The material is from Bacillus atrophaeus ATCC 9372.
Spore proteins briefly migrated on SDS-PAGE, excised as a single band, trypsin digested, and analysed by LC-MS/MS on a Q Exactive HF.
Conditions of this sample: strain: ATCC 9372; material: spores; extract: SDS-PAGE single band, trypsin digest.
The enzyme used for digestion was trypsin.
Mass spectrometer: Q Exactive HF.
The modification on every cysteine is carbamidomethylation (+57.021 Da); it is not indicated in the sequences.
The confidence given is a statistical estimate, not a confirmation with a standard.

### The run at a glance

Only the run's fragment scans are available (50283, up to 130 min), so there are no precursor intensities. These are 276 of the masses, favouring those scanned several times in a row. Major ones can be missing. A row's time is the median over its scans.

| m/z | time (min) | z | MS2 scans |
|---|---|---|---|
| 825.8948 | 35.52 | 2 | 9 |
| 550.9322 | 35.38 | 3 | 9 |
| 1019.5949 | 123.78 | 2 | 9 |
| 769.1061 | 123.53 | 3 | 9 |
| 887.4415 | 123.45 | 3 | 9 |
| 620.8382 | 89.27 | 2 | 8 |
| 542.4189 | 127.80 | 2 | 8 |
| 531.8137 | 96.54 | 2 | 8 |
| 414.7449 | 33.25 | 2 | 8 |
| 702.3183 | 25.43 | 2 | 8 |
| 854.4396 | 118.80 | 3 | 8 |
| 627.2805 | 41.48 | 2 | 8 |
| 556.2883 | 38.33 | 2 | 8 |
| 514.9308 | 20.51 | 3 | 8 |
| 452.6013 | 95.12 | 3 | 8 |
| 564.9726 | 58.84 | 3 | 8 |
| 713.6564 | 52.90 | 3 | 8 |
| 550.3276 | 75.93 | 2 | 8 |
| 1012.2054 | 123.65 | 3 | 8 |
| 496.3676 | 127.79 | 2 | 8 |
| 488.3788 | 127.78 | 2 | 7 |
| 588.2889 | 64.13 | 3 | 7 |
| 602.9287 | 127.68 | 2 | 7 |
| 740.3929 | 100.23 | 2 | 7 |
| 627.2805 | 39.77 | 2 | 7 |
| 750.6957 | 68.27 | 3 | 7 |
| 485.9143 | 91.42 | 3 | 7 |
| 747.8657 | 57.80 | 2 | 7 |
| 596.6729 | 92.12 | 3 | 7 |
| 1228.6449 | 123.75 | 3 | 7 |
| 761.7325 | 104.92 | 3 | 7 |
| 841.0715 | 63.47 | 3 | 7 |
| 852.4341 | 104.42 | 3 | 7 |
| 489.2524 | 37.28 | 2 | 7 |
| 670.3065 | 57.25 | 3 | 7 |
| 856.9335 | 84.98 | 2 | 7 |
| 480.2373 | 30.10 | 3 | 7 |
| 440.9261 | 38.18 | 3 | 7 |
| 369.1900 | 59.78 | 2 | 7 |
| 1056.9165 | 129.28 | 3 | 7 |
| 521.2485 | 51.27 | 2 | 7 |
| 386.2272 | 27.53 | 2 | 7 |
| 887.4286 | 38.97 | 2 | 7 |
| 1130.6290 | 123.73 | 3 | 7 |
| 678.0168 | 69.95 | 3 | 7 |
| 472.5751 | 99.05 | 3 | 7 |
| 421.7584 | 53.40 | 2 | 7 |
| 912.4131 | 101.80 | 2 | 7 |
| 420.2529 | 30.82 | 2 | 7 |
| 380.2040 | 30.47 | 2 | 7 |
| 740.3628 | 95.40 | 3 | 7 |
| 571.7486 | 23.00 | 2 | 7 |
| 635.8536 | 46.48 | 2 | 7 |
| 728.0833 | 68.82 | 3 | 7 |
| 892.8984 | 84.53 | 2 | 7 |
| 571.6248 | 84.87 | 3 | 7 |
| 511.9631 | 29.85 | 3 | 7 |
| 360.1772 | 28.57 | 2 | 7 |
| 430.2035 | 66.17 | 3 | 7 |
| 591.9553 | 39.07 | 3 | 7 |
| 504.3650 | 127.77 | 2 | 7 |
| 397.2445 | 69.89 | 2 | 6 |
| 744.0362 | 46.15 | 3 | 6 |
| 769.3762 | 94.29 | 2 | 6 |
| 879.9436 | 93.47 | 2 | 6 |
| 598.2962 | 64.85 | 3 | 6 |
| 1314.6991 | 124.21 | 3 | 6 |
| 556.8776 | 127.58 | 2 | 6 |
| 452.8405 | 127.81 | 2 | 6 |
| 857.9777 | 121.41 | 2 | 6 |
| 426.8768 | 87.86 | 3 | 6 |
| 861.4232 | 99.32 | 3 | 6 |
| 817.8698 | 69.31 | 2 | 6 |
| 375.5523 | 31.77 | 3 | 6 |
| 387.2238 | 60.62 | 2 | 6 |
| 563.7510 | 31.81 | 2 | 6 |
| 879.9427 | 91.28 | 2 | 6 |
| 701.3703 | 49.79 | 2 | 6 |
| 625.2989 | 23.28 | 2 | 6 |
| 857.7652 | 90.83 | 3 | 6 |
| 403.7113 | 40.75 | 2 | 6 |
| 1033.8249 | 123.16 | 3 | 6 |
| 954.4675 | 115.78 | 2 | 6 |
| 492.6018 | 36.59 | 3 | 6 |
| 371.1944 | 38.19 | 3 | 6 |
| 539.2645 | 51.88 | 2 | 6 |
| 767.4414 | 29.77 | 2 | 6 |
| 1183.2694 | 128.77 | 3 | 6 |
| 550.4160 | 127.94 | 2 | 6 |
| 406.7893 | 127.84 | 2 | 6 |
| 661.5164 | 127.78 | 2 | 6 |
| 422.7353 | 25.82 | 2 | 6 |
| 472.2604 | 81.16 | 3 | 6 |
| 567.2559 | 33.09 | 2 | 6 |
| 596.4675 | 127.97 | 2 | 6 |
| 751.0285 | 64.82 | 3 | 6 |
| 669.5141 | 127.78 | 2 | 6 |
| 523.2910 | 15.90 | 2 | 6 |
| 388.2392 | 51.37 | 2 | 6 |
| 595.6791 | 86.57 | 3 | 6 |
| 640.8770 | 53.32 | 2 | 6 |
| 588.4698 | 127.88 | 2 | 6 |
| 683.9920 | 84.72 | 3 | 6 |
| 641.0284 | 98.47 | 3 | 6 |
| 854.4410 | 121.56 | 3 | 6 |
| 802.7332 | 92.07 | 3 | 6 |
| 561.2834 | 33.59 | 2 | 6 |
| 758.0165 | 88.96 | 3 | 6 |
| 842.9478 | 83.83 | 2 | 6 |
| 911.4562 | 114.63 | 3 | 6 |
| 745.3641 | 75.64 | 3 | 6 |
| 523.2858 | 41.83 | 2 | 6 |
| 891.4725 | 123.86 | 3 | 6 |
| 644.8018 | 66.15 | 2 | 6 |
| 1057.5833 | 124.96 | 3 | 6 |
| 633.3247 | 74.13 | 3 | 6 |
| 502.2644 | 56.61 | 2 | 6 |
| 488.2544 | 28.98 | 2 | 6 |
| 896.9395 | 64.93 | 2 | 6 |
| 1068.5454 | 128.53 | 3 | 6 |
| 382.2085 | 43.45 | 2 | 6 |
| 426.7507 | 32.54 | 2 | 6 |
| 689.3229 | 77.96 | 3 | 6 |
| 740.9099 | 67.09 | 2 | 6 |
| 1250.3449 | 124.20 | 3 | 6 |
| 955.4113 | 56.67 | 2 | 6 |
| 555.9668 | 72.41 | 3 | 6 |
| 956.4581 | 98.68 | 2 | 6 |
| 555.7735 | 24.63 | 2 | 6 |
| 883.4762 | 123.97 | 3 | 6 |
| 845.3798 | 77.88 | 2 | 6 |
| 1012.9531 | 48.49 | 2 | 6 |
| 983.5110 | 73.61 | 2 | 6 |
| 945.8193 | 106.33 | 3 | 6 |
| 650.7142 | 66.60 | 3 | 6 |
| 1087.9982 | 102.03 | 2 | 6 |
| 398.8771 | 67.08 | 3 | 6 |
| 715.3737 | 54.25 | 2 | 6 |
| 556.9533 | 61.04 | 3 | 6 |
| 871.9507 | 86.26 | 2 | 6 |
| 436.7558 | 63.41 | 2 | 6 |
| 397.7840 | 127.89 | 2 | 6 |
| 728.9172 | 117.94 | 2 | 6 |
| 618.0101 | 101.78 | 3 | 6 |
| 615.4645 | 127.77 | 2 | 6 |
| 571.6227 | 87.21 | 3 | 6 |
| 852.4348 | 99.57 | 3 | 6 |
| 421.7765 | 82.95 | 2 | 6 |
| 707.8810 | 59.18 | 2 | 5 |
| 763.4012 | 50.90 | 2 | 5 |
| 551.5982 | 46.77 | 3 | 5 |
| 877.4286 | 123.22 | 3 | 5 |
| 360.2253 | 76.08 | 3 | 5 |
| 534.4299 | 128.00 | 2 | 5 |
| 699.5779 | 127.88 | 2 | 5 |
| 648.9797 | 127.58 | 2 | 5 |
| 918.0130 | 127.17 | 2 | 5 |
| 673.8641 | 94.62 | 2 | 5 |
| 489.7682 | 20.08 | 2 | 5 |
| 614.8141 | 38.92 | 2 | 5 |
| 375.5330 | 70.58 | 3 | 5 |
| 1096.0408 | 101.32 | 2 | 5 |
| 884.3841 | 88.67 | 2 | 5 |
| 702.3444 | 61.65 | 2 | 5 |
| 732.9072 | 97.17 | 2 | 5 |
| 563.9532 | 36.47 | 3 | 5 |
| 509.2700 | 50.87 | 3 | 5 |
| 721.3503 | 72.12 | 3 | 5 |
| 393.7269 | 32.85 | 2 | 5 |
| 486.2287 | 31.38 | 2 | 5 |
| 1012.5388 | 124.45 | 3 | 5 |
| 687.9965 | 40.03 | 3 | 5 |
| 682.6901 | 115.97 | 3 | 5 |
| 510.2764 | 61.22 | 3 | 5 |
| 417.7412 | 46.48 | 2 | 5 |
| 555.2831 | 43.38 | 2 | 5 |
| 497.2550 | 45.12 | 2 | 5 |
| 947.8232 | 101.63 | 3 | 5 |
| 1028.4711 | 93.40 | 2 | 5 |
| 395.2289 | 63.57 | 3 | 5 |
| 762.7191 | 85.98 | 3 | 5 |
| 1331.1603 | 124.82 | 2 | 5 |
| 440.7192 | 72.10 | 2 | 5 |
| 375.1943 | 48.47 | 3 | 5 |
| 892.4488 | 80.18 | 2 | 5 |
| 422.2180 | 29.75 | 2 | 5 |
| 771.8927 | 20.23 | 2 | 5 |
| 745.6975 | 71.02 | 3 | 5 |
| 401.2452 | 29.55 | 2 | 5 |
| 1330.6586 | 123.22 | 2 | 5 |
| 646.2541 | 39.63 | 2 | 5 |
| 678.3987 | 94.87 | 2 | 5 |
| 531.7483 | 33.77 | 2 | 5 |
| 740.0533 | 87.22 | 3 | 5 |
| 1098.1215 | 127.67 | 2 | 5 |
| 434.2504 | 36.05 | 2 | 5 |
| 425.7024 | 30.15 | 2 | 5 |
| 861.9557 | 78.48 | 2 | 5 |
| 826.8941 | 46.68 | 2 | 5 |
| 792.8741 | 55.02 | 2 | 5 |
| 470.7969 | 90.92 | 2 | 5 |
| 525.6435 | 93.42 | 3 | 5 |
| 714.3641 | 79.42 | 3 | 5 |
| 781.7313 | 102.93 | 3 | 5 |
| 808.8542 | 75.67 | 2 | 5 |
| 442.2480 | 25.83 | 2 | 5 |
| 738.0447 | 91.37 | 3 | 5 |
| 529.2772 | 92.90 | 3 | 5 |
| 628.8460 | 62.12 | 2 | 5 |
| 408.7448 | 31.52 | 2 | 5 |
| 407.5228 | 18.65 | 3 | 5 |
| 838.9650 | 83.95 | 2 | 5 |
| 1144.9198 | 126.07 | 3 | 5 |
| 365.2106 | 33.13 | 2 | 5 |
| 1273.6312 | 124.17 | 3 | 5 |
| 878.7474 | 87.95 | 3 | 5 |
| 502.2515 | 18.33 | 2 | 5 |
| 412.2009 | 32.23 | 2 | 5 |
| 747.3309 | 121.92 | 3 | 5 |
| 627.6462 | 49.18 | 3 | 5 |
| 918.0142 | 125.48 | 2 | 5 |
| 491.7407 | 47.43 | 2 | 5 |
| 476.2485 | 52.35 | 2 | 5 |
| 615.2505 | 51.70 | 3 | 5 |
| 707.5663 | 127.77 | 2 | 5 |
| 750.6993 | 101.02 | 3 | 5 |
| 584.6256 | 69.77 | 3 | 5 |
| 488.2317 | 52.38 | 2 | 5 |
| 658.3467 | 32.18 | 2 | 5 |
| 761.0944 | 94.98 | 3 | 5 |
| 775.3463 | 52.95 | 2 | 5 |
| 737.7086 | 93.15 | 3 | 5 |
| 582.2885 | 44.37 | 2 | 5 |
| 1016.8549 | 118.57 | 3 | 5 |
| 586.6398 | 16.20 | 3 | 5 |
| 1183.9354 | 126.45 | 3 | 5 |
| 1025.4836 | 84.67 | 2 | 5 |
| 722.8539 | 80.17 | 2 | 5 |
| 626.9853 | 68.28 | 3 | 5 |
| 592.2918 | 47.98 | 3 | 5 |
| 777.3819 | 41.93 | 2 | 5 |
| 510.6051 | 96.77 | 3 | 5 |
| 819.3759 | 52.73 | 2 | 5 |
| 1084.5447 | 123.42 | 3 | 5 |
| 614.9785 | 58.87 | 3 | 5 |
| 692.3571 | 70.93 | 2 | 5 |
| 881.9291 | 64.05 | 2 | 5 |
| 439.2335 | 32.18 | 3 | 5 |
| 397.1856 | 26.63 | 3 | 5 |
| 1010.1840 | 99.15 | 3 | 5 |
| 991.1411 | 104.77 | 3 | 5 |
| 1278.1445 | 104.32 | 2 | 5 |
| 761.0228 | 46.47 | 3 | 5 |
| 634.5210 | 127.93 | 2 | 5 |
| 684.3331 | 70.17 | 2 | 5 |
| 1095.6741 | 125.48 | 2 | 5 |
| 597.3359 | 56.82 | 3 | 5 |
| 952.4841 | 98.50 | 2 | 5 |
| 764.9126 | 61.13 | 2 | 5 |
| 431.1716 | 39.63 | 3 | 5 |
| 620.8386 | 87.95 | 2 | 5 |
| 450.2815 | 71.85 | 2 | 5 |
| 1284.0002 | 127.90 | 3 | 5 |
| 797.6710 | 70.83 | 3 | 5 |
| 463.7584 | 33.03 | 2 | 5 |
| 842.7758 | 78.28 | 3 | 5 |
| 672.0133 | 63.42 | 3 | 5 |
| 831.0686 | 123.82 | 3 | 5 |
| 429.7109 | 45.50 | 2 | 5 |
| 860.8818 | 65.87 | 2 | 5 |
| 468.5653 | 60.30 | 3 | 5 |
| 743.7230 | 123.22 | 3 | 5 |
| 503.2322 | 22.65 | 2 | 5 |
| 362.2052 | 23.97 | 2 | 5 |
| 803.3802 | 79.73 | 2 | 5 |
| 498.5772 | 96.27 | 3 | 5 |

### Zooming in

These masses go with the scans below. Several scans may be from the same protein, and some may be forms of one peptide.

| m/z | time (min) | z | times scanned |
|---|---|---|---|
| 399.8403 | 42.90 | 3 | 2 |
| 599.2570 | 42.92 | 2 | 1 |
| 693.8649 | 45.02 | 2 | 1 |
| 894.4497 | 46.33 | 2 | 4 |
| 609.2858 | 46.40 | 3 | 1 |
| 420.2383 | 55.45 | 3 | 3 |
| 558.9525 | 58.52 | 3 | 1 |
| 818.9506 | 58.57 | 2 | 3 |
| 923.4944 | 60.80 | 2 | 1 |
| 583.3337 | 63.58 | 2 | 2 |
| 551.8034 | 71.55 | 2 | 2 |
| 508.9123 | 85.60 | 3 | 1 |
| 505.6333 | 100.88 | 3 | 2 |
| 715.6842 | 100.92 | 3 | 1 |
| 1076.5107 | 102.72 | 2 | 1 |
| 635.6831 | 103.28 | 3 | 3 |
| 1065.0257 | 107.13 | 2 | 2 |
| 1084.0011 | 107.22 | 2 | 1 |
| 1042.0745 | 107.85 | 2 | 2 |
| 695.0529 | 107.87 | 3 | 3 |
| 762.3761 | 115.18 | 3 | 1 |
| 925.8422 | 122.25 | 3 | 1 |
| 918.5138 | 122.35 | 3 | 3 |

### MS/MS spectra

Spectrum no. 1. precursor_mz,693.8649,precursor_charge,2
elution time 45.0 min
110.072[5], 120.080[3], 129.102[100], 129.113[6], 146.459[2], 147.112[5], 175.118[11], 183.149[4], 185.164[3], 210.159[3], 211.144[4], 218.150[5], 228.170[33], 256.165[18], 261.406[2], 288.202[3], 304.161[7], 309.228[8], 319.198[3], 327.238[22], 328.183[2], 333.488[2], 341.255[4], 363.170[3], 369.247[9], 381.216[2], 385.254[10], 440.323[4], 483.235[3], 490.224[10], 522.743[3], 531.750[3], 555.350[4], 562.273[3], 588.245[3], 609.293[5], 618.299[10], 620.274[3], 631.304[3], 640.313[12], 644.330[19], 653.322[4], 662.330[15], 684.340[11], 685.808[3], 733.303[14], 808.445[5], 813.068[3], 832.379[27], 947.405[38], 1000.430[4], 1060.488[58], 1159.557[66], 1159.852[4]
Matched peaks:
- 129.113: immonium R
- 175.118: y_1+
- 210.159: b_2-H2O+
- 211.144: b_2-NH3+
- 228.170: b_2+
- 304.161: y_2+
- 309.228: b_3-H2O+
- 319.198: b_6-NH3++
- 327.238: b_3+
- 341.255: int KVL
- 440.323: b_4+
- 490.224: y_4+
- 555.350: b_5+
- 644.330: y_11++
- 733.303: y_6+
- 832.379: y_7+
- 947.405: y_8+
- 1060.488: y_9+
- 1159.557: y_10+
What it could be: {"VKVLDVNEGEER": "99%"}
Source protein: 30S ribosomal protein S1 (rpsA, A0ABN3ZBF6)

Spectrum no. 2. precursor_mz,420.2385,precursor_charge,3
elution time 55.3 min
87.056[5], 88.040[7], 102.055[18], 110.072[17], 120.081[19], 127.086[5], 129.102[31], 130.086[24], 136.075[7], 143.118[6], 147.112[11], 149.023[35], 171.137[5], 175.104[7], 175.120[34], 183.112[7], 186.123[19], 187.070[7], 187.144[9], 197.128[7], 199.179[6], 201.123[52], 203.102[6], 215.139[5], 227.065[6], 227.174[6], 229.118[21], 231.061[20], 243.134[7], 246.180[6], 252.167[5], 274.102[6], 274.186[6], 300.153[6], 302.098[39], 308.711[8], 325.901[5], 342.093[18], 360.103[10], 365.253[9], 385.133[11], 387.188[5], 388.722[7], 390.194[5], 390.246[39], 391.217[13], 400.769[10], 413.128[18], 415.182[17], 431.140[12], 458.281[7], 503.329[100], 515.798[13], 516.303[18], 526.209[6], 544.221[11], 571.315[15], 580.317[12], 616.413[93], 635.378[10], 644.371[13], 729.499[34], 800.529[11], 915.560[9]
Matched peaks:
- 88.040: immonium D
- 102.055: immonium E
- 175.120: y_1+
- 187.070: int DA
- 199.179: int LI-CO
- 201.123: a_2+
- 227.174: int LI
- 229.118: b_2+
- 231.061: int DD
- 252.167: y_4++
- 300.153: int DAL
- 302.098: int DDA
- 308.711: y_5++
- 342.093: int EDD-H2O
- 360.103: int EDD
- 365.253: y_6++
- 390.246: y_3+
- 400.769: y_7++
- 415.182: int DDAL
- 431.140: int EDDA
- 458.281: y_8++
- 503.329: y_4+
- 515.798: y_9++
- 571.315: y_10-H2O++
- 580.317: y_10++
- 616.413: y_5+
- 729.499: y_6+
- 800.529: y_7+
- 915.560: y_8+
What it could be: {"VEDDALILSKR": "99%"}
Source protein: 30S ribosomal protein S1 (rpsA, A0ABN3ZBF6)

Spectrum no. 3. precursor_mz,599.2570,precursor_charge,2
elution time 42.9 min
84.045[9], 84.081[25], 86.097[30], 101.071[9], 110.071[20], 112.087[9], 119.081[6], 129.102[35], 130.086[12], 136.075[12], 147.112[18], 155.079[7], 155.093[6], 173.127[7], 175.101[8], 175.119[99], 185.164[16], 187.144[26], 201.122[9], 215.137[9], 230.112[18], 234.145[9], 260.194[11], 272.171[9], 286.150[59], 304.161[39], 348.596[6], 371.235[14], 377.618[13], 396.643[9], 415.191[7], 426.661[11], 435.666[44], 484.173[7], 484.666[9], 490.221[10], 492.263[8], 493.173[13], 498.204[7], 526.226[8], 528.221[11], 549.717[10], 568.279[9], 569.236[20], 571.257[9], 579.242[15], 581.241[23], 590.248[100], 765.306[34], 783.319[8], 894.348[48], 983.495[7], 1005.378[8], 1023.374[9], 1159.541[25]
Relative to scan 1, the neutral mass is about 189.22 Da lighter. The peaks in common include scan 1's y_1+, y_2+ and y_4+. Moved by the same mass, divided by the ion's charge: that scan's y_11++ to 549.717 (y_9++ here).
Matched peaks:
- 84.045: immonium E-H2O
- 86.097: immonium L/I
- 112.087: immonium R-NH3
- 175.119: y_1+
- 185.164: a_2+
- 286.150: y_2-H2O+
- 304.161: y_2+
- 415.191: y_3-H2O+
- 484.173: y_8-H2O++
- 484.666: y_8-NH3++
- 490.221: y_4+
- 493.173: y_8++
- 549.717: y_9++
- 579.242: b_5+
- 590.248: parent-H2O++
- 765.306: b_7+
- 894.348: b_8+
- 1005.378: b_9-H2O+
What it could be: {"VLDVNEGEER plus a calcium ion in place of two protons (+37.947 Da), site not determined": "90%"}
Source protein: 30S ribosomal protein S1 (rpsA, A0ABN3ZBF6)

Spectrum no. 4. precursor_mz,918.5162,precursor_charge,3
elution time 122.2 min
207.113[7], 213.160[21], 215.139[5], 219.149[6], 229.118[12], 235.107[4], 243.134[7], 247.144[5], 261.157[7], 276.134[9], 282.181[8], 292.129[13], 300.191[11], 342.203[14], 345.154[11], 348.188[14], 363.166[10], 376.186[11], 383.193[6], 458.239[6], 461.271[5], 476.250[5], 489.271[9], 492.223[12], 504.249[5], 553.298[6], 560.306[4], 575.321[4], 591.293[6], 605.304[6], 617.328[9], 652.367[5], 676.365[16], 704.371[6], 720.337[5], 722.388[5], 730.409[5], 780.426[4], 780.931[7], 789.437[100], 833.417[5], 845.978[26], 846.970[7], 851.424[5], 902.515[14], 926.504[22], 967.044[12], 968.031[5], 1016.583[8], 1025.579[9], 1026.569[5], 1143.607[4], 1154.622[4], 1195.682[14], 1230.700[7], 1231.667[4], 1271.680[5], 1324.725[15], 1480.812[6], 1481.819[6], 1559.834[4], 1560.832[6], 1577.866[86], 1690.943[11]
Matched peaks:
- 207.113: int SF-CO
- 213.160: b_2+
- 215.139: int EI-CO
- 219.149: int FV-CO
- 229.118: int VE
- 235.107: int SF
- 243.134: int EI
- 247.144: int FV
- 261.157: y_2+
- 276.134: int FGA
- 282.181: b_3-H2O+
- 292.129: int SFG
- 300.191: b_3+
- 342.203: int VEI
- 348.188: y_3+
- 363.166: int SFGA
- 376.186: int FVE
- 383.193: int PGVE
- 461.271: y_4+
- 489.271: int FVEI
- 553.298: int PGVEGL
- 575.321: b_6+
- 676.365: y_6+
- 704.371: b_7-H2O+
- 722.388: b_7+
- 780.426: y_15-H2O++
- 780.931: y_15-NH3++
- 789.437: y_7+
- 845.978: y_16++
- 902.515: y_17++
- 926.504: y_8+
- 967.044: y_18++
- 1016.583: y_19++
- 1025.579: y_9+
- 1195.682: y_11+
- 1324.725: y_12+
- 1480.812: y_14+
- 1481.819: y_14+ isotope
- 1559.834: y_15-H2O+
- 1560.832: y_15-NH3+
- 1577.866: y_15+
- 1690.943: y_16+
What it could be: {"LVSFGAFVEILPGVEGLVHISQISNK": "99%"}
Source protein: 30S ribosomal protein S1 (rpsA, A0ABN3ZBF6)

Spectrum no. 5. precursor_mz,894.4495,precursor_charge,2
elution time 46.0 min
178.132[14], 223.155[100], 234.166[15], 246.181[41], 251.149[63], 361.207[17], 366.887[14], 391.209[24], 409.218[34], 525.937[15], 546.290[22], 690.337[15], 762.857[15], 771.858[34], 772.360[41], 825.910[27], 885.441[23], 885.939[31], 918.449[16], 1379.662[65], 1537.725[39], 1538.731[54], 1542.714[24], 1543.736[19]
Matched peaks:
- 223.155: a_2+
- 246.181: y_2+
- 251.149: b_2+
- 361.207: y_3+
- 391.209: b_4-H2O+
- 409.218: b_4+
- 546.290: y_5+
- 690.337: y_12++
- 762.857: b_14-H2O++
- 771.858: b_14++
- 772.360: b_7+
- 825.910: y_15++
- 885.441: parent-H2O++
- 885.939: parent-NH3++
- 1379.662: y_12+
- 1537.725: y_14+
- 1538.731: y_14+ isotope
- 1542.714: b_14+
What it could be: {"HIGTPHEVLEEGQDVK": "90%"}
Source protein: 30S ribosomal protein S1 (rpsA, A0ABN3ZBF6)

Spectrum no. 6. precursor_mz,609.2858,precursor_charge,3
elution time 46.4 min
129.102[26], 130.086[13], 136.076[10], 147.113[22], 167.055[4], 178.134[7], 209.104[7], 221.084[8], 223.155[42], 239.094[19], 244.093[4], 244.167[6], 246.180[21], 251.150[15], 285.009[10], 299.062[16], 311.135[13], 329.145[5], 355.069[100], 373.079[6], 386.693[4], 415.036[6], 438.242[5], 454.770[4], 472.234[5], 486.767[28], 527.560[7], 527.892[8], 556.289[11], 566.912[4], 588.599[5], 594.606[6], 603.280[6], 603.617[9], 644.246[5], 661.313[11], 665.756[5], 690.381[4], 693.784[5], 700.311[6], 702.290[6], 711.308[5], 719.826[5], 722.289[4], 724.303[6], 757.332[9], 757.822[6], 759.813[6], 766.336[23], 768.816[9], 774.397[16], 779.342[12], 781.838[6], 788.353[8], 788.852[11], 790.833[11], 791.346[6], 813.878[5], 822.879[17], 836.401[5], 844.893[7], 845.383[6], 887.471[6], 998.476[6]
Matched peaks:
- 129.102: y_1-H2O+
- 130.086: y_1-NH3+
- 147.113: y_1+
- 223.155: a_2+
- 246.180: y_2+
- 251.150: b_2+
- 386.693: b_7++
- 472.234: y_4-NH3+
- 603.280: parent-H2O+++
- 603.617: parent-NH3+++
- 700.311: y_12-H2O++
- 779.342: y_14-H2O++
- 781.838: b_14-H2O++
- 788.353: y_14++
- 788.852: y_14++ isotope
- 790.833: b_14++
- 844.893: y_15++
What it could be: {"HIGTPHEVLEEGQDVK plus a calcium ion in place of two protons (+37.947 Da), site not determined": "40%", "another sequence or form": "60%"}
Source protein: 30S ribosomal protein S1 (rpsA, A0ABN3ZBF6), if the peptide is right

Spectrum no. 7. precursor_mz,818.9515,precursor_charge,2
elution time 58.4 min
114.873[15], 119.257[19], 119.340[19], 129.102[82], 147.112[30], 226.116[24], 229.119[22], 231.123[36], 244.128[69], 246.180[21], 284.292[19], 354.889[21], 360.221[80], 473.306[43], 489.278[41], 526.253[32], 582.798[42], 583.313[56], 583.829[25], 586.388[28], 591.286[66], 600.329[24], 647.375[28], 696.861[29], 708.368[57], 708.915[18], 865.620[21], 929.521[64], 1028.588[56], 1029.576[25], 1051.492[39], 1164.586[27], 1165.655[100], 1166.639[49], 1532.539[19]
Matched peaks:
- 129.102: y_1-H2O+
- 147.112: y_1+
- 229.119: b_2+
- 244.128: int DK
- 246.180: y_2+
- 360.221: y_3+
- 473.306: y_4+
- 526.253: b_9++
- 582.798: b_10++
- 586.388: y_5+
- 591.286: b_5-H2O+
- 647.375: y_11++
- 708.368: b_6+
- 929.521: y_8+
- 1028.588: y_9+
- 1051.492: b_9+
- 1164.586: b_10+
- 1165.655: y_10+
What it could be: {"VEDKHVDVEIINVK": "99%"}
Source protein: 30S ribosomal protein S1 (rpsA, A0ABN3ZBF6)

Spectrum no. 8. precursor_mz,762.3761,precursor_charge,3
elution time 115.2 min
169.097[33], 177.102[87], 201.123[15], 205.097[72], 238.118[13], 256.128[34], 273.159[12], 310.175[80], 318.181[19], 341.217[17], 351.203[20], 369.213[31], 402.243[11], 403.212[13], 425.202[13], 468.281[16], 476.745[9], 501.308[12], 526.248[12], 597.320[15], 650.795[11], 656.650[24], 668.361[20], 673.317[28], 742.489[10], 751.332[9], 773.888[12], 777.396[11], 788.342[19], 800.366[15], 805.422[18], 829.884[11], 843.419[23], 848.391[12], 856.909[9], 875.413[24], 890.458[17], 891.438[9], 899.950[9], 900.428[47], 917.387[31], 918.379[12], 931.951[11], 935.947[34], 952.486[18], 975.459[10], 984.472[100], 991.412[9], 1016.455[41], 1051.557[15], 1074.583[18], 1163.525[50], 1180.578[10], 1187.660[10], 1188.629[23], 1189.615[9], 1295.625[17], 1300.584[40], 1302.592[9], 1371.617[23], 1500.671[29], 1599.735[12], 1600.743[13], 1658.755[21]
Matched peaks:
- 169.097: int PA
- 177.102: a_2+
- 201.123: int SL
- 205.097: b_2+
- 238.118: int PAS-H2O
- 256.128: int PAS
- 310.175: y_2+
- 318.181: b_3+
- 369.213: int IPAS
- 425.202: y_3+
- 468.281: int PASLV
- 526.248: y_4+
- 597.320: int PASLVE
- 650.795: y_10++
- 656.650: y_17+++
- 673.317: y_5+
- 788.342: y_6+
- 800.366: y_13++
- 848.391: y_14-NH3++
- 856.909: y_14++
- 900.428: y_15++
- 917.387: y_7+
- 935.947: y_16++
- 975.459: y_17-H2O++
- 984.472: y_17++
- 1016.455: y_8+
- 1163.525: y_9+
- 1300.584: y_10+
- 1371.617: y_11+
- 1500.671: y_12+
- 1599.735: y_13+
- 1600.743: y_13+ isotope
What it could be: {"GFIPASLVEAHFVEDFTDYK": "99%"}
Source protein: 30S ribosomal protein S1 (rpsA, A0ABN3ZBF6)

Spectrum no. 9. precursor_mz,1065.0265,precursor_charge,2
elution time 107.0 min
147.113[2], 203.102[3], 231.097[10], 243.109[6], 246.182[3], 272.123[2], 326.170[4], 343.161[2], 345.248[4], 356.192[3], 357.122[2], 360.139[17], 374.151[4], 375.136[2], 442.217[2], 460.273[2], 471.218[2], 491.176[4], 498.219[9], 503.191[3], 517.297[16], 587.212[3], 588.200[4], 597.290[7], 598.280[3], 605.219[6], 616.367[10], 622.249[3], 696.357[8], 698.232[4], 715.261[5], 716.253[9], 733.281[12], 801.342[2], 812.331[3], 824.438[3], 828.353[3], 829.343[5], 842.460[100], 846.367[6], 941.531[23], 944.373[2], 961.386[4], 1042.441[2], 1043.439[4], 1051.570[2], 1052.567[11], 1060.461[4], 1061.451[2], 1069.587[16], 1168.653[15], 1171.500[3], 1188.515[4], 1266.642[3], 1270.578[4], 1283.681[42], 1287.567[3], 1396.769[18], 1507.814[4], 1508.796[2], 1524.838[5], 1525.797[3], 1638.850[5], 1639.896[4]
Matched peaks:
- 147.113: y_1+
- 203.102: a_2+
- 231.097: b_2+
- 243.109: int NQ
- 246.182: y_2+
- 272.123: int VGD
- 326.170: int VPE
- 343.161: int DVQ
- 345.248: y_3+
- 356.192: int NQI
- 360.139: b_3+
- 374.151: int MNQ
- 460.273: y_4+
- 471.218: int NQID
- 491.176: b_4+
- 498.219: int PEVGD
- 503.191: int EMNQ
- 517.297: y_5+
- 587.212: b_5-H2O+
- 588.200: b_5-NH3+
- 597.290: int PEVGDV
- 605.219: b_5+
- 616.367: y_6+
- 715.261: b_6-H2O+
- 716.253: b_6-NH3+
- 733.281: b_6+
- 824.438: y_8-H2O+
- 828.353: b_7-H2O+
- 829.343: b_7-NH3+
- 842.460: y_8+
- 846.367: b_7+
- 941.531: y_9+
- 944.373: b_8-NH3+
- 961.386: b_8+
- 1042.441: b_9-H2O+
- 1043.439: b_9-NH3+
- 1051.570: y_10-H2O+
- 1052.567: y_10-NH3+
- 1060.461: b_9+
- 1069.587: y_10+
- 1168.653: y_11+
- 1171.500: b_10-NH3+
- 1188.515: b_10+
- 1266.642: y_12-NH3+
- 1270.578: b_11-NH3+
- 1283.681: y_12+
- 1287.567: b_11+
- 1396.769: y_13+
- 1507.814: y_14-NH3+
- 1524.838: y_14+
- 1638.850: y_15+
What it could be: {"TEEMNQIDVQVPEVGDVVK": "99%"}
Source protein: 30S ribosomal protein S1 (rpsA, A0ABN3ZBF6)

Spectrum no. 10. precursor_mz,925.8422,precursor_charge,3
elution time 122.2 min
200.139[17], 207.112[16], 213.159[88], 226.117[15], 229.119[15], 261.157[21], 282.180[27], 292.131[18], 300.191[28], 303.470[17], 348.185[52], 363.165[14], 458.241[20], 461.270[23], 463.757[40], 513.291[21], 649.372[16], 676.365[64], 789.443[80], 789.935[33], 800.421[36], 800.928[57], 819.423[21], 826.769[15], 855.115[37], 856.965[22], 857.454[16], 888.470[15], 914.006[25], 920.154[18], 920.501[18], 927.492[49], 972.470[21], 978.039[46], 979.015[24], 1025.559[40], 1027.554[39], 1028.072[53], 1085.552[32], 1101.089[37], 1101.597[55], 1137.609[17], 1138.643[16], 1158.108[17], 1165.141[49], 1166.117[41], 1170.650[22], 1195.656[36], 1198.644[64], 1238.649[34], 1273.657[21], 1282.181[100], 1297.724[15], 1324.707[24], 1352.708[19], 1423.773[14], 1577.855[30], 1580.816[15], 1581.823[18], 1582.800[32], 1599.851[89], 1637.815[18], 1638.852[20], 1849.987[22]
Against scan 4, this peptide measures about 21.98 Da heavier. The peaks in common include that scan's y_3+, y_4+, y_6+, y_7+, y_9+, y_11+, y_12+ and y_15+. Shifted by that mass, divided by the ion's charge: that scan's y_18++ to 978.039, y_19++ to 1027.554.
Matched peaks:
- 213.159: b_2+
- 261.157: y_2+
- 282.180: b_3-H2O+
- 300.191: b_3+
- 348.185: y_3+
- 363.165: int SFGA
- 461.270: y_4+
- 463.757: y_8++
- 513.291: y_9++
- 676.365: y_6+
- 789.443: y_7+
- 855.115: y_24+++
- 920.154: parent-NH3+++
- 972.470: b_9+
- 978.039: y_18++
- 1025.559: y_9+
- 1027.554: y_19++
- 1085.552: b_10+
- 1101.089: y_20++
- 1101.597: y_20++ isotope
- 1138.643: y_10+
- 1158.108: b_22++
- 1165.141: y_22++
- 1170.650: a_11+
- 1195.656: y_11+
- 1198.644: b_11+
- 1238.649: y_23++
- 1273.657: y_24-NH3++
- 1282.181: y_24++
- 1324.707: y_12+
- 1352.708: b_13+
- 1423.773: y_13+
- 1577.855: y_15+
- 1580.816: b_15+
- 1581.823: b_15+ isotope
- 1637.815: b_16+
- 1849.987: b_18+
What it could be: {"LVSFGAFVEILPGVEGLVHISQISNK with a sodium ion in place of a proton (+21.982 Da); the site is not settled": "90%"}
Source protein: 30S ribosomal protein S1 (rpsA, A0ABN3ZBF6)

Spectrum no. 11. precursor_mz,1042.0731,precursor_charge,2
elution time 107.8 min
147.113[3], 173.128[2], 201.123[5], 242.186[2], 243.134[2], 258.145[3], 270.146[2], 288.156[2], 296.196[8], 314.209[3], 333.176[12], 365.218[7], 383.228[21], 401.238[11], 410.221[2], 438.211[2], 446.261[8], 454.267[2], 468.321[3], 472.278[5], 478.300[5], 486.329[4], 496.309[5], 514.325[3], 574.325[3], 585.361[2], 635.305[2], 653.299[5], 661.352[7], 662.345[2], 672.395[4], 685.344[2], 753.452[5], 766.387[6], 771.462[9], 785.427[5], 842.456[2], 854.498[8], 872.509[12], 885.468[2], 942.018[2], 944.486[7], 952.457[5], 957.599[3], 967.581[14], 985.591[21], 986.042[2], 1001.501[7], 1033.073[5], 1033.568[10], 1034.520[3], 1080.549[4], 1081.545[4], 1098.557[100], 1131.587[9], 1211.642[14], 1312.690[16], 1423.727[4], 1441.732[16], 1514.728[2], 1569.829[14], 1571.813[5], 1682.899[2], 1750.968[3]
Matched peaks:
- 147.113: y_1+
- 173.128: a_2+
- 201.123: b_2+
- 242.186: int IK
- 258.145: y_2-H2O+
- 270.146: int SLS-H2O
- 288.156: int SLS
- 296.196: b_3-H2O+
- 314.209: b_3+
- 333.176: y_3+
- 365.218: int LPGP
- 383.228: b_4-H2O+
- 401.238: b_4+
- 438.211: int PGPW
- 446.261: y_4+
- 472.278: int IKET
- 486.329: a_5+
- 496.309: b_5-H2O+
- 514.325: b_5+
- 574.325: y_5+
- 661.352: y_6+
- 753.452: b_7-H2O+
- 771.462: b_7+
- 785.427: y_14++
- 854.498: b_8-H2O+
- 872.509: b_8+
- 885.468: y_16++
- 942.018: y_17++
- 944.486: y_8+
- 957.599: a_9+
- 967.581: b_9-H2O+
- 985.591: b_9+
- 1001.501: y_9+
- 1033.073: parent-H2O++
- 1033.568: parent-NH3++
- 1080.549: y_10-H2O+
- 1081.545: y_10-H2O+ isotope
- 1098.557: y_10+
- 1211.642: y_11+
- 1312.690: y_12+
- 1423.727: y_13-H2O+
- 1441.732: y_13+
- 1569.829: y_14+
- 1682.899: y_15+
- 1750.968: b_16+
What it could be: {"ISLSIKETLPGPWSQIGEK": "99%"}
Source protein: 30S ribosomal protein S1 (rpsA, A0ABN3ZBF6)

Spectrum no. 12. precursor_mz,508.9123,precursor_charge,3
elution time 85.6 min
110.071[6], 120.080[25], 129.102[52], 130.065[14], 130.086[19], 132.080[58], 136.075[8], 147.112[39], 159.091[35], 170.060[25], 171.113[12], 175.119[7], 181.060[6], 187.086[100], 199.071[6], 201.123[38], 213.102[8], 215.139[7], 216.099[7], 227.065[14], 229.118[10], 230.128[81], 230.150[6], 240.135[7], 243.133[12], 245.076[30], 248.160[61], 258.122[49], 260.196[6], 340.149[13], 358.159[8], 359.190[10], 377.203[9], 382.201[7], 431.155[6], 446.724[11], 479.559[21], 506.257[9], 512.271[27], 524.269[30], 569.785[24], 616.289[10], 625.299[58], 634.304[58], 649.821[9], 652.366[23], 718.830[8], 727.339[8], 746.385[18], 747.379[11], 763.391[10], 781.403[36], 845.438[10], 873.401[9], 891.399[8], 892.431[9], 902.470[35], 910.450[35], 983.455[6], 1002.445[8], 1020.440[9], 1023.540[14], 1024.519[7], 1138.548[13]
Matched peaks:
- 120.080: immonium F
- 129.102: y_1-H2O+
- 130.086: y_1-NH3+
- 147.112: y_1+
- 159.091: immonium W
- 201.123: int DL-CO
- 215.139: int LE-CO
- 227.065: int ED-H2O
- 229.118: int DL
- 230.128: a_2+
- 230.150: y_2-H2O+
- 243.133: int LE
- 245.076: int ED
- 248.160: y_2+
- 258.122: b_2+
- 340.149: int EDL-H2O
- 358.159: int EDL
- 359.190: y_3-H2O+
- 377.203: y_3+
- 382.201: y_6-H2O++
- 431.155: int WED
- 446.724: y_7-H2O++
- 506.257: y_4-H2O+
- 512.271: y_8++
- 524.269: y_4+
- 569.785: y_9++
- 625.299: y_10-H2O++
- 634.304: y_10++
- 652.366: y_5+
- 718.830: y_11-NH3++
- 727.339: y_11++
- 763.391: y_6-H2O+
- 781.403: y_6+
- 892.431: y_7-H2O+
- 910.450: y_7+
- 983.455: b_8-H2O+
- 1023.540: y_8+
- 1138.548: y_9+
What it could be: {"AWEDLEEKFETK": "99%"}
Source protein: 30S ribosomal protein S1 (rpsA, A0ABN3ZBF6)

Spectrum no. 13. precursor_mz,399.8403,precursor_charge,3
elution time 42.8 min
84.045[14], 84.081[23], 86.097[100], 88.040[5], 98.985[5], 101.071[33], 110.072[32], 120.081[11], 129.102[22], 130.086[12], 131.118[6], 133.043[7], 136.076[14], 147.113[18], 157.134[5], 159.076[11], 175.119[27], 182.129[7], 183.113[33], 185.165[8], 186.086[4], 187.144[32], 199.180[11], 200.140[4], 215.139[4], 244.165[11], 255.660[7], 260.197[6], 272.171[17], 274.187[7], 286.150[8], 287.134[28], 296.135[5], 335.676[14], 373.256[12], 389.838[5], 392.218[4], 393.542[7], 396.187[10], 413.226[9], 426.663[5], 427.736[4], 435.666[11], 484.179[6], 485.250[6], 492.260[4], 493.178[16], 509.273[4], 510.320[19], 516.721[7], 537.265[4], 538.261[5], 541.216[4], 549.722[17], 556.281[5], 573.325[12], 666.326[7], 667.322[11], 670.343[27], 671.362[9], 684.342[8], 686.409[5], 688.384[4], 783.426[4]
Same neutral mass as scan 3, in a different charge state and at about the same time. A modification may sit on another residue here, which would move the fragments between the two sites. The peaks in common include scan 3's y_1+, y_8++ and y_9++.
Matched peaks:
- 84.045: immonium E-H2O
- 86.097: immonium L/I
- 88.040: immonium D
- 175.119: y_1+
- 185.165: a_2+
- 286.150: y_2-H2O+
- 287.134: y_2-NH3+
- 426.663: y_7-H2O++
- 435.666: y_7++
- 484.179: y_8-H2O++
- 493.178: y_8++
- 549.722: y_9++
- 670.343: b_6+
What it could be: {"VLDVNEGEER with a calcium ion in place of two protons (+37.947 Da); the site is not settled": "90%"}
Source protein: 30S ribosomal protein S1 (rpsA, A0ABN3ZBF6)

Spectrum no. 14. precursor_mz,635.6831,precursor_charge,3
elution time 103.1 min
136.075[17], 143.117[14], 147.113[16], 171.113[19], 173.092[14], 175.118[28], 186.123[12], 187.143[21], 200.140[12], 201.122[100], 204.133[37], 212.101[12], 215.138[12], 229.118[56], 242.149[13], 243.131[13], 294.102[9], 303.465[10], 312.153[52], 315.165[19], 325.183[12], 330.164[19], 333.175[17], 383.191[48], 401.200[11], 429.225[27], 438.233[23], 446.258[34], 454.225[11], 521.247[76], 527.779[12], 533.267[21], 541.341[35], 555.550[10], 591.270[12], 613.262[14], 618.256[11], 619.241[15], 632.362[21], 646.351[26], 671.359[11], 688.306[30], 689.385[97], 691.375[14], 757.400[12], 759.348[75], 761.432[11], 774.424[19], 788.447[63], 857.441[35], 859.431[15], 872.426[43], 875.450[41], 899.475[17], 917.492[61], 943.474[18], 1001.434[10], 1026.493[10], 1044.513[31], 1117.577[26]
Matched peaks:
- 147.113: y_1+
- 186.123: y_2-H2O+
- 204.133: y_2+
- 315.165: y_3-H2O+
- 333.175: y_3+
- 429.225: b_7-H2O++
- 438.233: b_7++
- 446.258: y_4+
- 533.267: b_4+
- 632.362: y_6+
- 646.351: b_5+
- 671.359: y_7-H2O+
- 689.385: y_7+
- 757.400: b_6-NH3+
- 774.424: b_6+
- 788.447: y_8+
- 857.441: b_7-H2O+
- 875.450: b_7+
- 899.475: y_9-H2O+
- 917.492: y_9+
- 1117.577: b_9+
What it could be: {"KQEFLQTLEVGSVLEGK": "99%"}
Source protein: 30S ribosomal protein S1 (rpsA, A0ABN3ZBF6)

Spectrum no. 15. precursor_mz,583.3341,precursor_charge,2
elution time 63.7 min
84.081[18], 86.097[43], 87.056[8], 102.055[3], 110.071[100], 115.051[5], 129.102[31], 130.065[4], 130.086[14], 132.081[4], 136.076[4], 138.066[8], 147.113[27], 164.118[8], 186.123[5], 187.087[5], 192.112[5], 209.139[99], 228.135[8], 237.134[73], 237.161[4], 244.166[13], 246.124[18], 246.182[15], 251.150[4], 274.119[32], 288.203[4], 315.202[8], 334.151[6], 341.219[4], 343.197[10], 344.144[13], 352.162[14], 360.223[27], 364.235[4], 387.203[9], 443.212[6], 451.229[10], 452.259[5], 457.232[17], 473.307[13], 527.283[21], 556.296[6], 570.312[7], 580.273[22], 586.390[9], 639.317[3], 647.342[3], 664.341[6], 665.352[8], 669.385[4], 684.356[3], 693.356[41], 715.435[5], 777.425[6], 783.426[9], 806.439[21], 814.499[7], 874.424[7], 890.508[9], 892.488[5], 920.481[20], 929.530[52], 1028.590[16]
Relative to scan 7, this peptide measures about 471.23 Da lighter. Shared peaks include that scan's y_1+, y_2+, y_3+, y_4+, y_5+, y_8+ and y_9+. Moved by the same mass: scan 7's b_6+ to 237.134 (b_2+ here), b_10+ to 693.356 (b_6+ here).
Matched peaks:
- 84.081: immonium K-NH3
- 86.097: immonium L/I
- 87.056: immonium N
- 102.055: immonium E
- 110.071: immonium H
- 129.102: y_1-H2O+
- 130.086: y_1-NH3+
- 147.113: y_1+
- 209.139: a_2+
- 228.135: int IN
- 237.134: b_2+
- 246.182: y_2+
- 334.151: b_3-H2O+
- 341.219: int IIN
- 343.197: y_3-NH3+
- 344.144: int DVE
- 352.162: b_3+
- 360.223: y_3+
- 443.212: int VDVE
- 451.229: b_4+
- 457.232: int DVEI
- 473.307: y_4+
- 580.273: b_5+
- 586.390: y_5+
- 693.356: b_6+
- 715.435: y_6+
- 806.439: b_7+
- 814.499: y_7+
- 892.488: a_8+
- 920.481: b_8+
- 929.530: y_8+
- 1028.590: y_9+
What it could be: {"HVDVEIINVK": "99%"}
Source protein: 30S ribosomal protein S1 (rpsA, A0ABN3ZBF6)
Likely co-fragmented peptide: SWLLHPDAPK, charge 2, m/z 582.31; its peaks: y_2+ 244.166, b_2+ 274.119, y_3+ 315.202, b_3+ 387.203, y_5+ 527.283, y_6+ 664.341, y_7+ 777.425, y_8+ 890.508

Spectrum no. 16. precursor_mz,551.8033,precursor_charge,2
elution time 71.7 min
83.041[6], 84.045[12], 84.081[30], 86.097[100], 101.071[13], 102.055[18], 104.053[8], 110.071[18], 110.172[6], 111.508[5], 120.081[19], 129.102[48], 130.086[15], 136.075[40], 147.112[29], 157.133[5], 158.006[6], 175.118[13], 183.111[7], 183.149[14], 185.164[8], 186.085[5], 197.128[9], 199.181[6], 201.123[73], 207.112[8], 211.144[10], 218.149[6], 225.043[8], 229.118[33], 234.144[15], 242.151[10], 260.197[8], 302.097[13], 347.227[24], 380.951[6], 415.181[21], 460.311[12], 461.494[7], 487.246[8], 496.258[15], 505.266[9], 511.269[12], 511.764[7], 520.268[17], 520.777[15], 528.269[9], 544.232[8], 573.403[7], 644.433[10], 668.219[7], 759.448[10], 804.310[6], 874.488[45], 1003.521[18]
Against scan 2, this peptide measures about 156.10 Da lighter. Shared peaks include scan 2's b_2+. Moved by the same mass: scan 2's y_3+ to 234.144 (y_2+ here), y_4+ to 347.227 (y_3+ here), y_5+ to 460.311 (y_4+ here), y_6+ to 573.403 (y_5+ here), y_7+ to 644.433 (y_6+ here).
Matched peaks:
- 84.045: immonium E-H2O
- 84.081: immonium K-NH3
- 86.097: immonium L/I
- 102.055: immonium E
- 129.102: y_1-H2O+
- 130.086: y_1-NH3+
- 147.112: y_1+
- 201.123: a_2+
- 229.118: b_2+
- 234.144: y_2+
- 302.097: int DDA
- 347.227: y_3+
- 415.181: int DDAL
- 460.311: y_4+
- 573.403: y_5+
- 644.433: y_6+
- 759.448: y_7+
- 874.488: y_8+
- 1003.521: y_9+
What it could be: {"VEDDALILSK": "99%"}
Source protein: 30S ribosomal protein S1 (rpsA, A0ABN3ZBF6)

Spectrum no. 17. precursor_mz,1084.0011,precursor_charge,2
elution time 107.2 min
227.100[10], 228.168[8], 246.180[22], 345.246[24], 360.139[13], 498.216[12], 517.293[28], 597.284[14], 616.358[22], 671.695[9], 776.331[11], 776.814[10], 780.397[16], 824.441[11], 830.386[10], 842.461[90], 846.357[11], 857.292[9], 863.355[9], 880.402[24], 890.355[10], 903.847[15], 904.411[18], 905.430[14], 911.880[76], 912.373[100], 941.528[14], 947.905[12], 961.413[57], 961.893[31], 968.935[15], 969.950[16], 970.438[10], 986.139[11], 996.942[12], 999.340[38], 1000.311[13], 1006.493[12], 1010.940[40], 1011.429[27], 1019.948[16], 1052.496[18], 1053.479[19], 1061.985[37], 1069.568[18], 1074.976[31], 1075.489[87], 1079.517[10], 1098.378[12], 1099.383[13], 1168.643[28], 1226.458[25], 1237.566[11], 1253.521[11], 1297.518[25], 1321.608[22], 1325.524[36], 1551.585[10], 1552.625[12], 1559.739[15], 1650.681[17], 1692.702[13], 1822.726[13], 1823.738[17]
Relative to scan 9, the neutral mass is about 37.95 Da heavier. Shared peaks include scan 9's y_2+, y_3+, y_5+, y_6+, y_8+, y_9+, y_10+ and y_11+. Shifted by that mass: that scan's b_8+ to 999.340, b_10+ to 1226.458, b_11+ to 1325.524, y_12+ to 1321.608.
Matched peaks:
- 227.100: int PE
- 228.168: y_2-H2O+
- 246.180: y_2+
- 345.246: y_3+
- 360.139: b_3+
- 498.216: int PEVGD
- 517.293: y_5+
- 597.284: int PEVGDV
- 616.358: y_6+
- 824.441: y_8-H2O+
- 830.386: y_15-NH3++
- 842.461: y_8+
- 846.357: b_7+
- 904.411: y_16++
- 941.528: y_9+
- 968.935: y_17++
- 999.340: b_8+
- 1069.568: y_10+
- 1074.976: parent-H2O++
- 1075.489: parent-NH3++
- 1098.378: b_9+
- 1099.383: b_9+ isotope
- 1168.643: y_11+
- 1226.458: b_10+
- 1321.608: y_12+
- 1325.524: b_11+
- 1551.585: b_13+
- 1650.681: b_14+
- 1822.726: b_16+
- 1823.738: b_16+ isotope
What it could be: {"TEEMNQIDVQVPEVGDVVK + a calcium ion in place of two protons (+37.947 Da) (site open)": "90%"}
Source protein: 30S ribosomal protein S1 (rpsA, A0ABN3ZBF6)

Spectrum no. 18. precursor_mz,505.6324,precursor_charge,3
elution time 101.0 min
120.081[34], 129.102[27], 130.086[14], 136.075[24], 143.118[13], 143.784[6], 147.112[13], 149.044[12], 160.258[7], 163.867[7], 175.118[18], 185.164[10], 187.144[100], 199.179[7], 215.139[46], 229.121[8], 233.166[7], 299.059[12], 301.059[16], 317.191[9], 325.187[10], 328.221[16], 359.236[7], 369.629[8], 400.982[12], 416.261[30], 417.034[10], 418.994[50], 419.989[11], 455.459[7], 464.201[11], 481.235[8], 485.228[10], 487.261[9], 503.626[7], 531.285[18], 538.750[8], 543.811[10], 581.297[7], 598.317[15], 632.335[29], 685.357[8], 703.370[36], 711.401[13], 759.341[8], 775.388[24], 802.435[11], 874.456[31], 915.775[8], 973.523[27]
Matched peaks:
- 129.102: y_1-H2O+
- 130.086: y_1-NH3+
- 147.112: y_1+
- 187.144: a_2+
- 215.139: b_2+
- 328.221: int LTL
- 487.261: y_8++
- 543.811: y_9++
- 775.388: y_6+
- 874.456: y_7+
- 973.523: y_8+
What it could be: {"TLTLIVVELDRDK": "98%"}
Source protein: 30S ribosomal protein S1 (rpsA, A0ABN3ZBF6)
Likely co-fragmented peptide: QGAIEVLVATDVAAR, charge 3, m/z 504.95; its peaks: y_1+ 175.118, y_3+ 317.191, y_4+ 416.261, y_5+ 531.285, b_6+ 598.317, y_6+ 632.335, y_7+ 703.370, b_7+ 711.401, y_8+ 802.435

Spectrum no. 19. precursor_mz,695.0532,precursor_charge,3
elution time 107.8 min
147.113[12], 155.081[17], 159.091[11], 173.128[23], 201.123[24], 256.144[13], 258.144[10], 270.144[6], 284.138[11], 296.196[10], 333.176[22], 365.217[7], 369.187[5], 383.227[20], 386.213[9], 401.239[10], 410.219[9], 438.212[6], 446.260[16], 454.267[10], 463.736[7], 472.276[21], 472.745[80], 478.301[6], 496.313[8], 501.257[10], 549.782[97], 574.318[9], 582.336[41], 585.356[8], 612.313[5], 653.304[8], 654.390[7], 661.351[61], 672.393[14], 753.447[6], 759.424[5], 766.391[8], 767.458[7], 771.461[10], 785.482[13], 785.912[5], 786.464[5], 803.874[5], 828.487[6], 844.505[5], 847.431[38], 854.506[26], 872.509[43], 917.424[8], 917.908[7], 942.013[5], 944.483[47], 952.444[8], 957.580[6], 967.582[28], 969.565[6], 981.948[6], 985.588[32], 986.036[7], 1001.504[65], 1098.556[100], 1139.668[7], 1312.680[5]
The same neutral mass as scan 11, in a different charge state and at about the same time. The peaks in common include scan 11's y_4+, y_5+, y_6+, y_8+, y_9+, y_10+, y_12+ and y_17++.
Matched peaks:
- 147.113: y_1+
- 155.081: int PG
- 159.091: immonium W
- 173.128: a_2+
- 201.123: b_2+
- 256.144: int PW-CO
- 258.144: y_2-H2O+
- 284.138: int PW
- 296.196: b_3-H2O+
- 333.176: y_3+
- 365.217: int LPGP
- 383.227: b_4-H2O+
- 401.239: b_4+
- 438.212: int PGPW
- 446.260: y_4+
- 463.736: y_8-H2O++
- 472.276: int IKET
- 472.745: y_8++
- 496.313: b_5-H2O+
- 501.257: y_9++
- 549.782: y_10++
- 574.318: y_5+
- 612.313: int PWSQI
- 653.304: int PGPWSQ
- 661.351: y_6+
- 753.447: b_7-H2O+
- 771.461: b_7+
- 847.431: y_7+
- 872.509: b_8+
- 942.013: y_17++
- 944.483: y_8+
- 967.582: b_9-H2O+
- 985.588: b_9+
- 1001.504: y_9+
- 1098.556: y_10+
- 1139.668: b_11+
- 1312.680: y_12+
What it could be: {"ISLSIKETLPGPWSQIGEK": "99%"}
Source protein: 30S ribosomal protein S1 (rpsA, A0ABN3ZBF6)

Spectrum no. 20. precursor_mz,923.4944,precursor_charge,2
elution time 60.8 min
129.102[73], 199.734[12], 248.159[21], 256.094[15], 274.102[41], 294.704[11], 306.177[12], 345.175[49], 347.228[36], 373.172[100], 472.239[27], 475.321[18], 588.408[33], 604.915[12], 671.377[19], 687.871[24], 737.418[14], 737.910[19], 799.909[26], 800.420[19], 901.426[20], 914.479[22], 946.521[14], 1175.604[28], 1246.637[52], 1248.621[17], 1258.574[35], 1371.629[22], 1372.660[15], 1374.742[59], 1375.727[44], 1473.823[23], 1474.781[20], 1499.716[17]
Matched peaks:
- 129.102: y_1-H2O+
- 248.159: y_2+
- 256.094: b_3-H2O+
- 274.102: b_3+
- 345.175: a_4+
- 347.228: y_3+
- 373.172: b_4+
- 472.239: b_5+
- 475.321: y_4+
- 588.408: y_5+
- 671.377: b_7+
- 687.871: y_12++
- 737.418: y_13++
- 799.909: b_15++
- 901.426: b_9+
- 914.479: parent-H2O++
- 1175.604: y_10+
- 1246.637: y_11+
- 1258.574: b_12+
- 1374.742: y_12+
- 1473.823: y_13+
What it could be: {"ASDVVKADDELDLKVTK": "99%"}
Source protein: 30S ribosomal protein S1 (rpsA, A0ABN3ZBF6)

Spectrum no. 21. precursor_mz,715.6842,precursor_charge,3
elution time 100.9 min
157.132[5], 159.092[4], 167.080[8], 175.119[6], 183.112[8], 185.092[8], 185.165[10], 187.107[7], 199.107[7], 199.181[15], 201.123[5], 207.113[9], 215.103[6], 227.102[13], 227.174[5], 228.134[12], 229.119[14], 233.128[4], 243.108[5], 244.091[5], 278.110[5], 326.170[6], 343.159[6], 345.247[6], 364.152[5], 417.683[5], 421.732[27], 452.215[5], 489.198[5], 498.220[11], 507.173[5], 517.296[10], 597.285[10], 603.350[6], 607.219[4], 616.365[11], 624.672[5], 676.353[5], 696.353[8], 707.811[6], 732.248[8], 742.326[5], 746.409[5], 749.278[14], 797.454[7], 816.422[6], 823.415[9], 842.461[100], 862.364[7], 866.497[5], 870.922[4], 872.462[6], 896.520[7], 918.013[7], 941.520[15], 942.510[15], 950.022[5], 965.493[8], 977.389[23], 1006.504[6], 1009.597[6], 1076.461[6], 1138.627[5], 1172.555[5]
Against scan 9, this peptide measures about 15.99 Da heavier. Recurring here: scan 9's y_3+, y_5+, y_6+, y_8+ and y_9+. Moved by the same mass: scan 9's b_4+ to 507.173, b_6+ to 749.278, b_7+ to 862.364, b_8+ to 977.389, b_9+ to 1076.461.
Matched peaks:
- 326.170: int VPE
- 343.159: int DVQ
- 345.247: y_3+
- 421.732: y_8++
- 498.220: int PEVGD
- 507.173: b_4+
- 517.296: y_5+
- 597.285: int PEVGDV
- 616.365: y_6+
- 732.248: b_6-NH3+
- 749.278: b_6+
- 842.461: y_8+
- 862.364: b_7+
- 941.520: y_9+
- 977.389: b_8+
- 1076.461: b_9+
What it could be: {"TEEM[+15.9949]NQIDVQVPEVGDVVK": "99%"}
Source protein: 30S ribosomal protein S1 (rpsA, A0ABN3ZBF6)

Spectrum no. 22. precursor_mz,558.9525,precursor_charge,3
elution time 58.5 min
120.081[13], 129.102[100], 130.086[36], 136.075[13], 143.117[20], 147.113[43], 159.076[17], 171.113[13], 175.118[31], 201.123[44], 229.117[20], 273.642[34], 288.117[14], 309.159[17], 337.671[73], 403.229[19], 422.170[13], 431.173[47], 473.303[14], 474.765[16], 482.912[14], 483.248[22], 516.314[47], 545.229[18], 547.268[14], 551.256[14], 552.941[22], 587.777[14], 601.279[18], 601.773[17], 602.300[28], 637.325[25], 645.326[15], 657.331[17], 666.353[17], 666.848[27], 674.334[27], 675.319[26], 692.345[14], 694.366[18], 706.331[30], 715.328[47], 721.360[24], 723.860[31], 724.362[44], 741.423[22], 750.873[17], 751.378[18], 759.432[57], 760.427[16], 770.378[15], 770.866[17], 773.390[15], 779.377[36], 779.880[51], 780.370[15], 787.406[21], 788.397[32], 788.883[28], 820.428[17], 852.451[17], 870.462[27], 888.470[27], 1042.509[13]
Compared with scan 7, this peptide measures about 37.95 Da heavier. Shared peaks include scan 7's b_2+, y_1+ and y_4+. Moved by the same mass, divided by the ion's charge: that scan's b_9++ to 545.229, b_10++ to 601.773, y_11++ to 666.353.
Matched peaks:
- 129.102: y_1-H2O+
- 130.086: y_1-NH3+
- 147.113: y_1+
- 201.123: a_2+
- 229.117: b_2+
- 473.303: y_4+
- 482.912: y_12+++
- 483.248: y_12+++ isotope
- 545.229: b_9++
- 552.941: parent-H2O+++
- 601.773: b_10++
- 602.300: y_10++
- 666.353: y_11++
- 706.331: b_12-H2O++
- 715.328: b_12++
- 723.860: y_12++
- 724.362: y_12++ isotope
- 779.377: y_13-H2O++
- 779.880: y_13-NH3++
- 788.397: y_13++
- 852.451: y_7+
What it could be: {"VEDKHVDVEIINVK + a potassium ion in place of a proton (+37.956 Da) (site open)": "90%"}
Source protein: 30S ribosomal protein S1 (rpsA, A0ABN3ZBF6)

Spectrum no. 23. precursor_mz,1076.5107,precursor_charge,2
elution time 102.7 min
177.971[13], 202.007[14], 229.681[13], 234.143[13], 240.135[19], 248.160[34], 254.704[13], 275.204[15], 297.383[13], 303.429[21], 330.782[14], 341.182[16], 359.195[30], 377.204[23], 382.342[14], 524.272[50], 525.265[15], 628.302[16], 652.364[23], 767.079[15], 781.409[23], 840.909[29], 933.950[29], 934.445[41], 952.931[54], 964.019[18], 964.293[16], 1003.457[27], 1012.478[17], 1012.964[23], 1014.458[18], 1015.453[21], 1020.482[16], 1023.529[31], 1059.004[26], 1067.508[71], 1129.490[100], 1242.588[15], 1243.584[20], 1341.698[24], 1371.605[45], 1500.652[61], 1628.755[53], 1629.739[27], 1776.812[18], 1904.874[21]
Against scan 12, this peptide measures about 627.29 Da heavier. Shared peaks include scan 12's y_2+, y_3+, y_4+, y_5+, y_6+ and y_8+.
Matched peaks:
- 248.160: y_2+
- 359.195: y_3-H2O+
- 377.204: y_3+
- 524.272: y_4+
- 628.302: b_6+
- 652.364: y_5+
- 781.409: y_6+
- 840.909: y_13++
- 933.950: y_15++
- 934.445: y_15++ isotope
- 952.931: b_16++
- 1003.457: b_17++
- 1014.458: b_9+
- 1015.453: b_9+ isotope
- 1023.529: y_8+
- 1067.508: parent-H2O++
- 1129.490: b_10+
- 1242.588: b_11+
- 1243.584: b_11+ isotope
- 1371.605: b_12+
- 1500.652: b_13+
- 1628.755: b_14+
- 1904.874: b_16+
What it could be: {"AVDADRAWEDLEEKFETK": "99%"}
Source protein: 30S ribosomal protein S1 (rpsA, A0ABN3ZBF6)

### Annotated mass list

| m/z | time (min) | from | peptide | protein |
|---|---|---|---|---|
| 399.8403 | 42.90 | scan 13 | VLDVNEGEER plus a calcium ion in place of two protons (+37.947 Da), site not determined | rpsA |
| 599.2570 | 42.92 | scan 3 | VLDVNEGEER plus a calcium ion in place of two protons (+37.947 Da), site not determined | rpsA |
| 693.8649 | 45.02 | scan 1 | VKVLDVNEGEER | rpsA |
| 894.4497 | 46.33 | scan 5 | HIGTPHEVLEEGQDVK | rpsA |
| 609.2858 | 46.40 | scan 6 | HIGTPHEVLEEGQDVK with a calcium ion in place of two protons (+37.947 Da) (unlocalised) (only a guess) | rpsA, if the peptide is right |
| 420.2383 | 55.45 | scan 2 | VEDDALILSKR | rpsA |
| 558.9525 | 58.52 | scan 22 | VEDKHVDVEIINVK with a potassium ion in place of a proton (+37.956 Da); the site is not settled | rpsA |
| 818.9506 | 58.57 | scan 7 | VEDKHVDVEIINVK | rpsA |
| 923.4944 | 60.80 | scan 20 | ASDVVKADDELDLKVTK | rpsA |
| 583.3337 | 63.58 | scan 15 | HVDVEIINVK | rpsA |
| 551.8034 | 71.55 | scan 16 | VEDDALILSK | rpsA |
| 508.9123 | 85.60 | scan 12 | AWEDLEEKFETK | rpsA |
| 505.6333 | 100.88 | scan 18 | TLTLIVVELDRDK | rpsA |
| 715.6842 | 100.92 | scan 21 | TEEM[+15.9949]NQIDVQVPEVGDVVK | rpsA |
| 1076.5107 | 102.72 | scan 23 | AVDADRAWEDLEEKFETK | rpsA |
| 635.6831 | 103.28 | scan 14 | KQEFLQTLEVGSVLEGK | rpsA |
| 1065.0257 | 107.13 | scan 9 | TEEMNQIDVQVPEVGDVVK | rpsA |
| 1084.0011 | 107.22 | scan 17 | TEEMNQIDVQVPEVGDVVK plus a calcium ion in place of two protons (+37.947 Da), site not determined | rpsA |
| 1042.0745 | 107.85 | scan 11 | ISLSIKETLPGPWSQIGEK | rpsA |
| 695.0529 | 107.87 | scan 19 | ISLSIKETLPGPWSQIGEK | rpsA |
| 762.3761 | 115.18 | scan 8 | GFIPASLVEAHFVEDFTDYK | rpsA |
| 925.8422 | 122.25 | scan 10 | LVSFGAFVEILPGVEGLVHISQISNK and a sodium ion in place of a proton (+21.982 Da), position not fixed by the fragments | rpsA |
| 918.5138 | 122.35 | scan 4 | LVSFGAFVEILPGVEGLVHISQISNK | rpsA |

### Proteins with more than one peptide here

- Scans 1, 2, 3, 4, 5, 7, 8, 9, 10, 11, 12, 13, 14, 15, 16, 17, 18, 19, 20, 21, 22 and 23: 16 peptides of 30S ribosomal protein S1 (rpsA, A0ABN3ZBF6). These scans cover residues 2-20, 26-39, 57-102, 125-144, 147-159, 178-194, 251-269 and 283-336 of its 382 residues. Scan 6 may belong here too.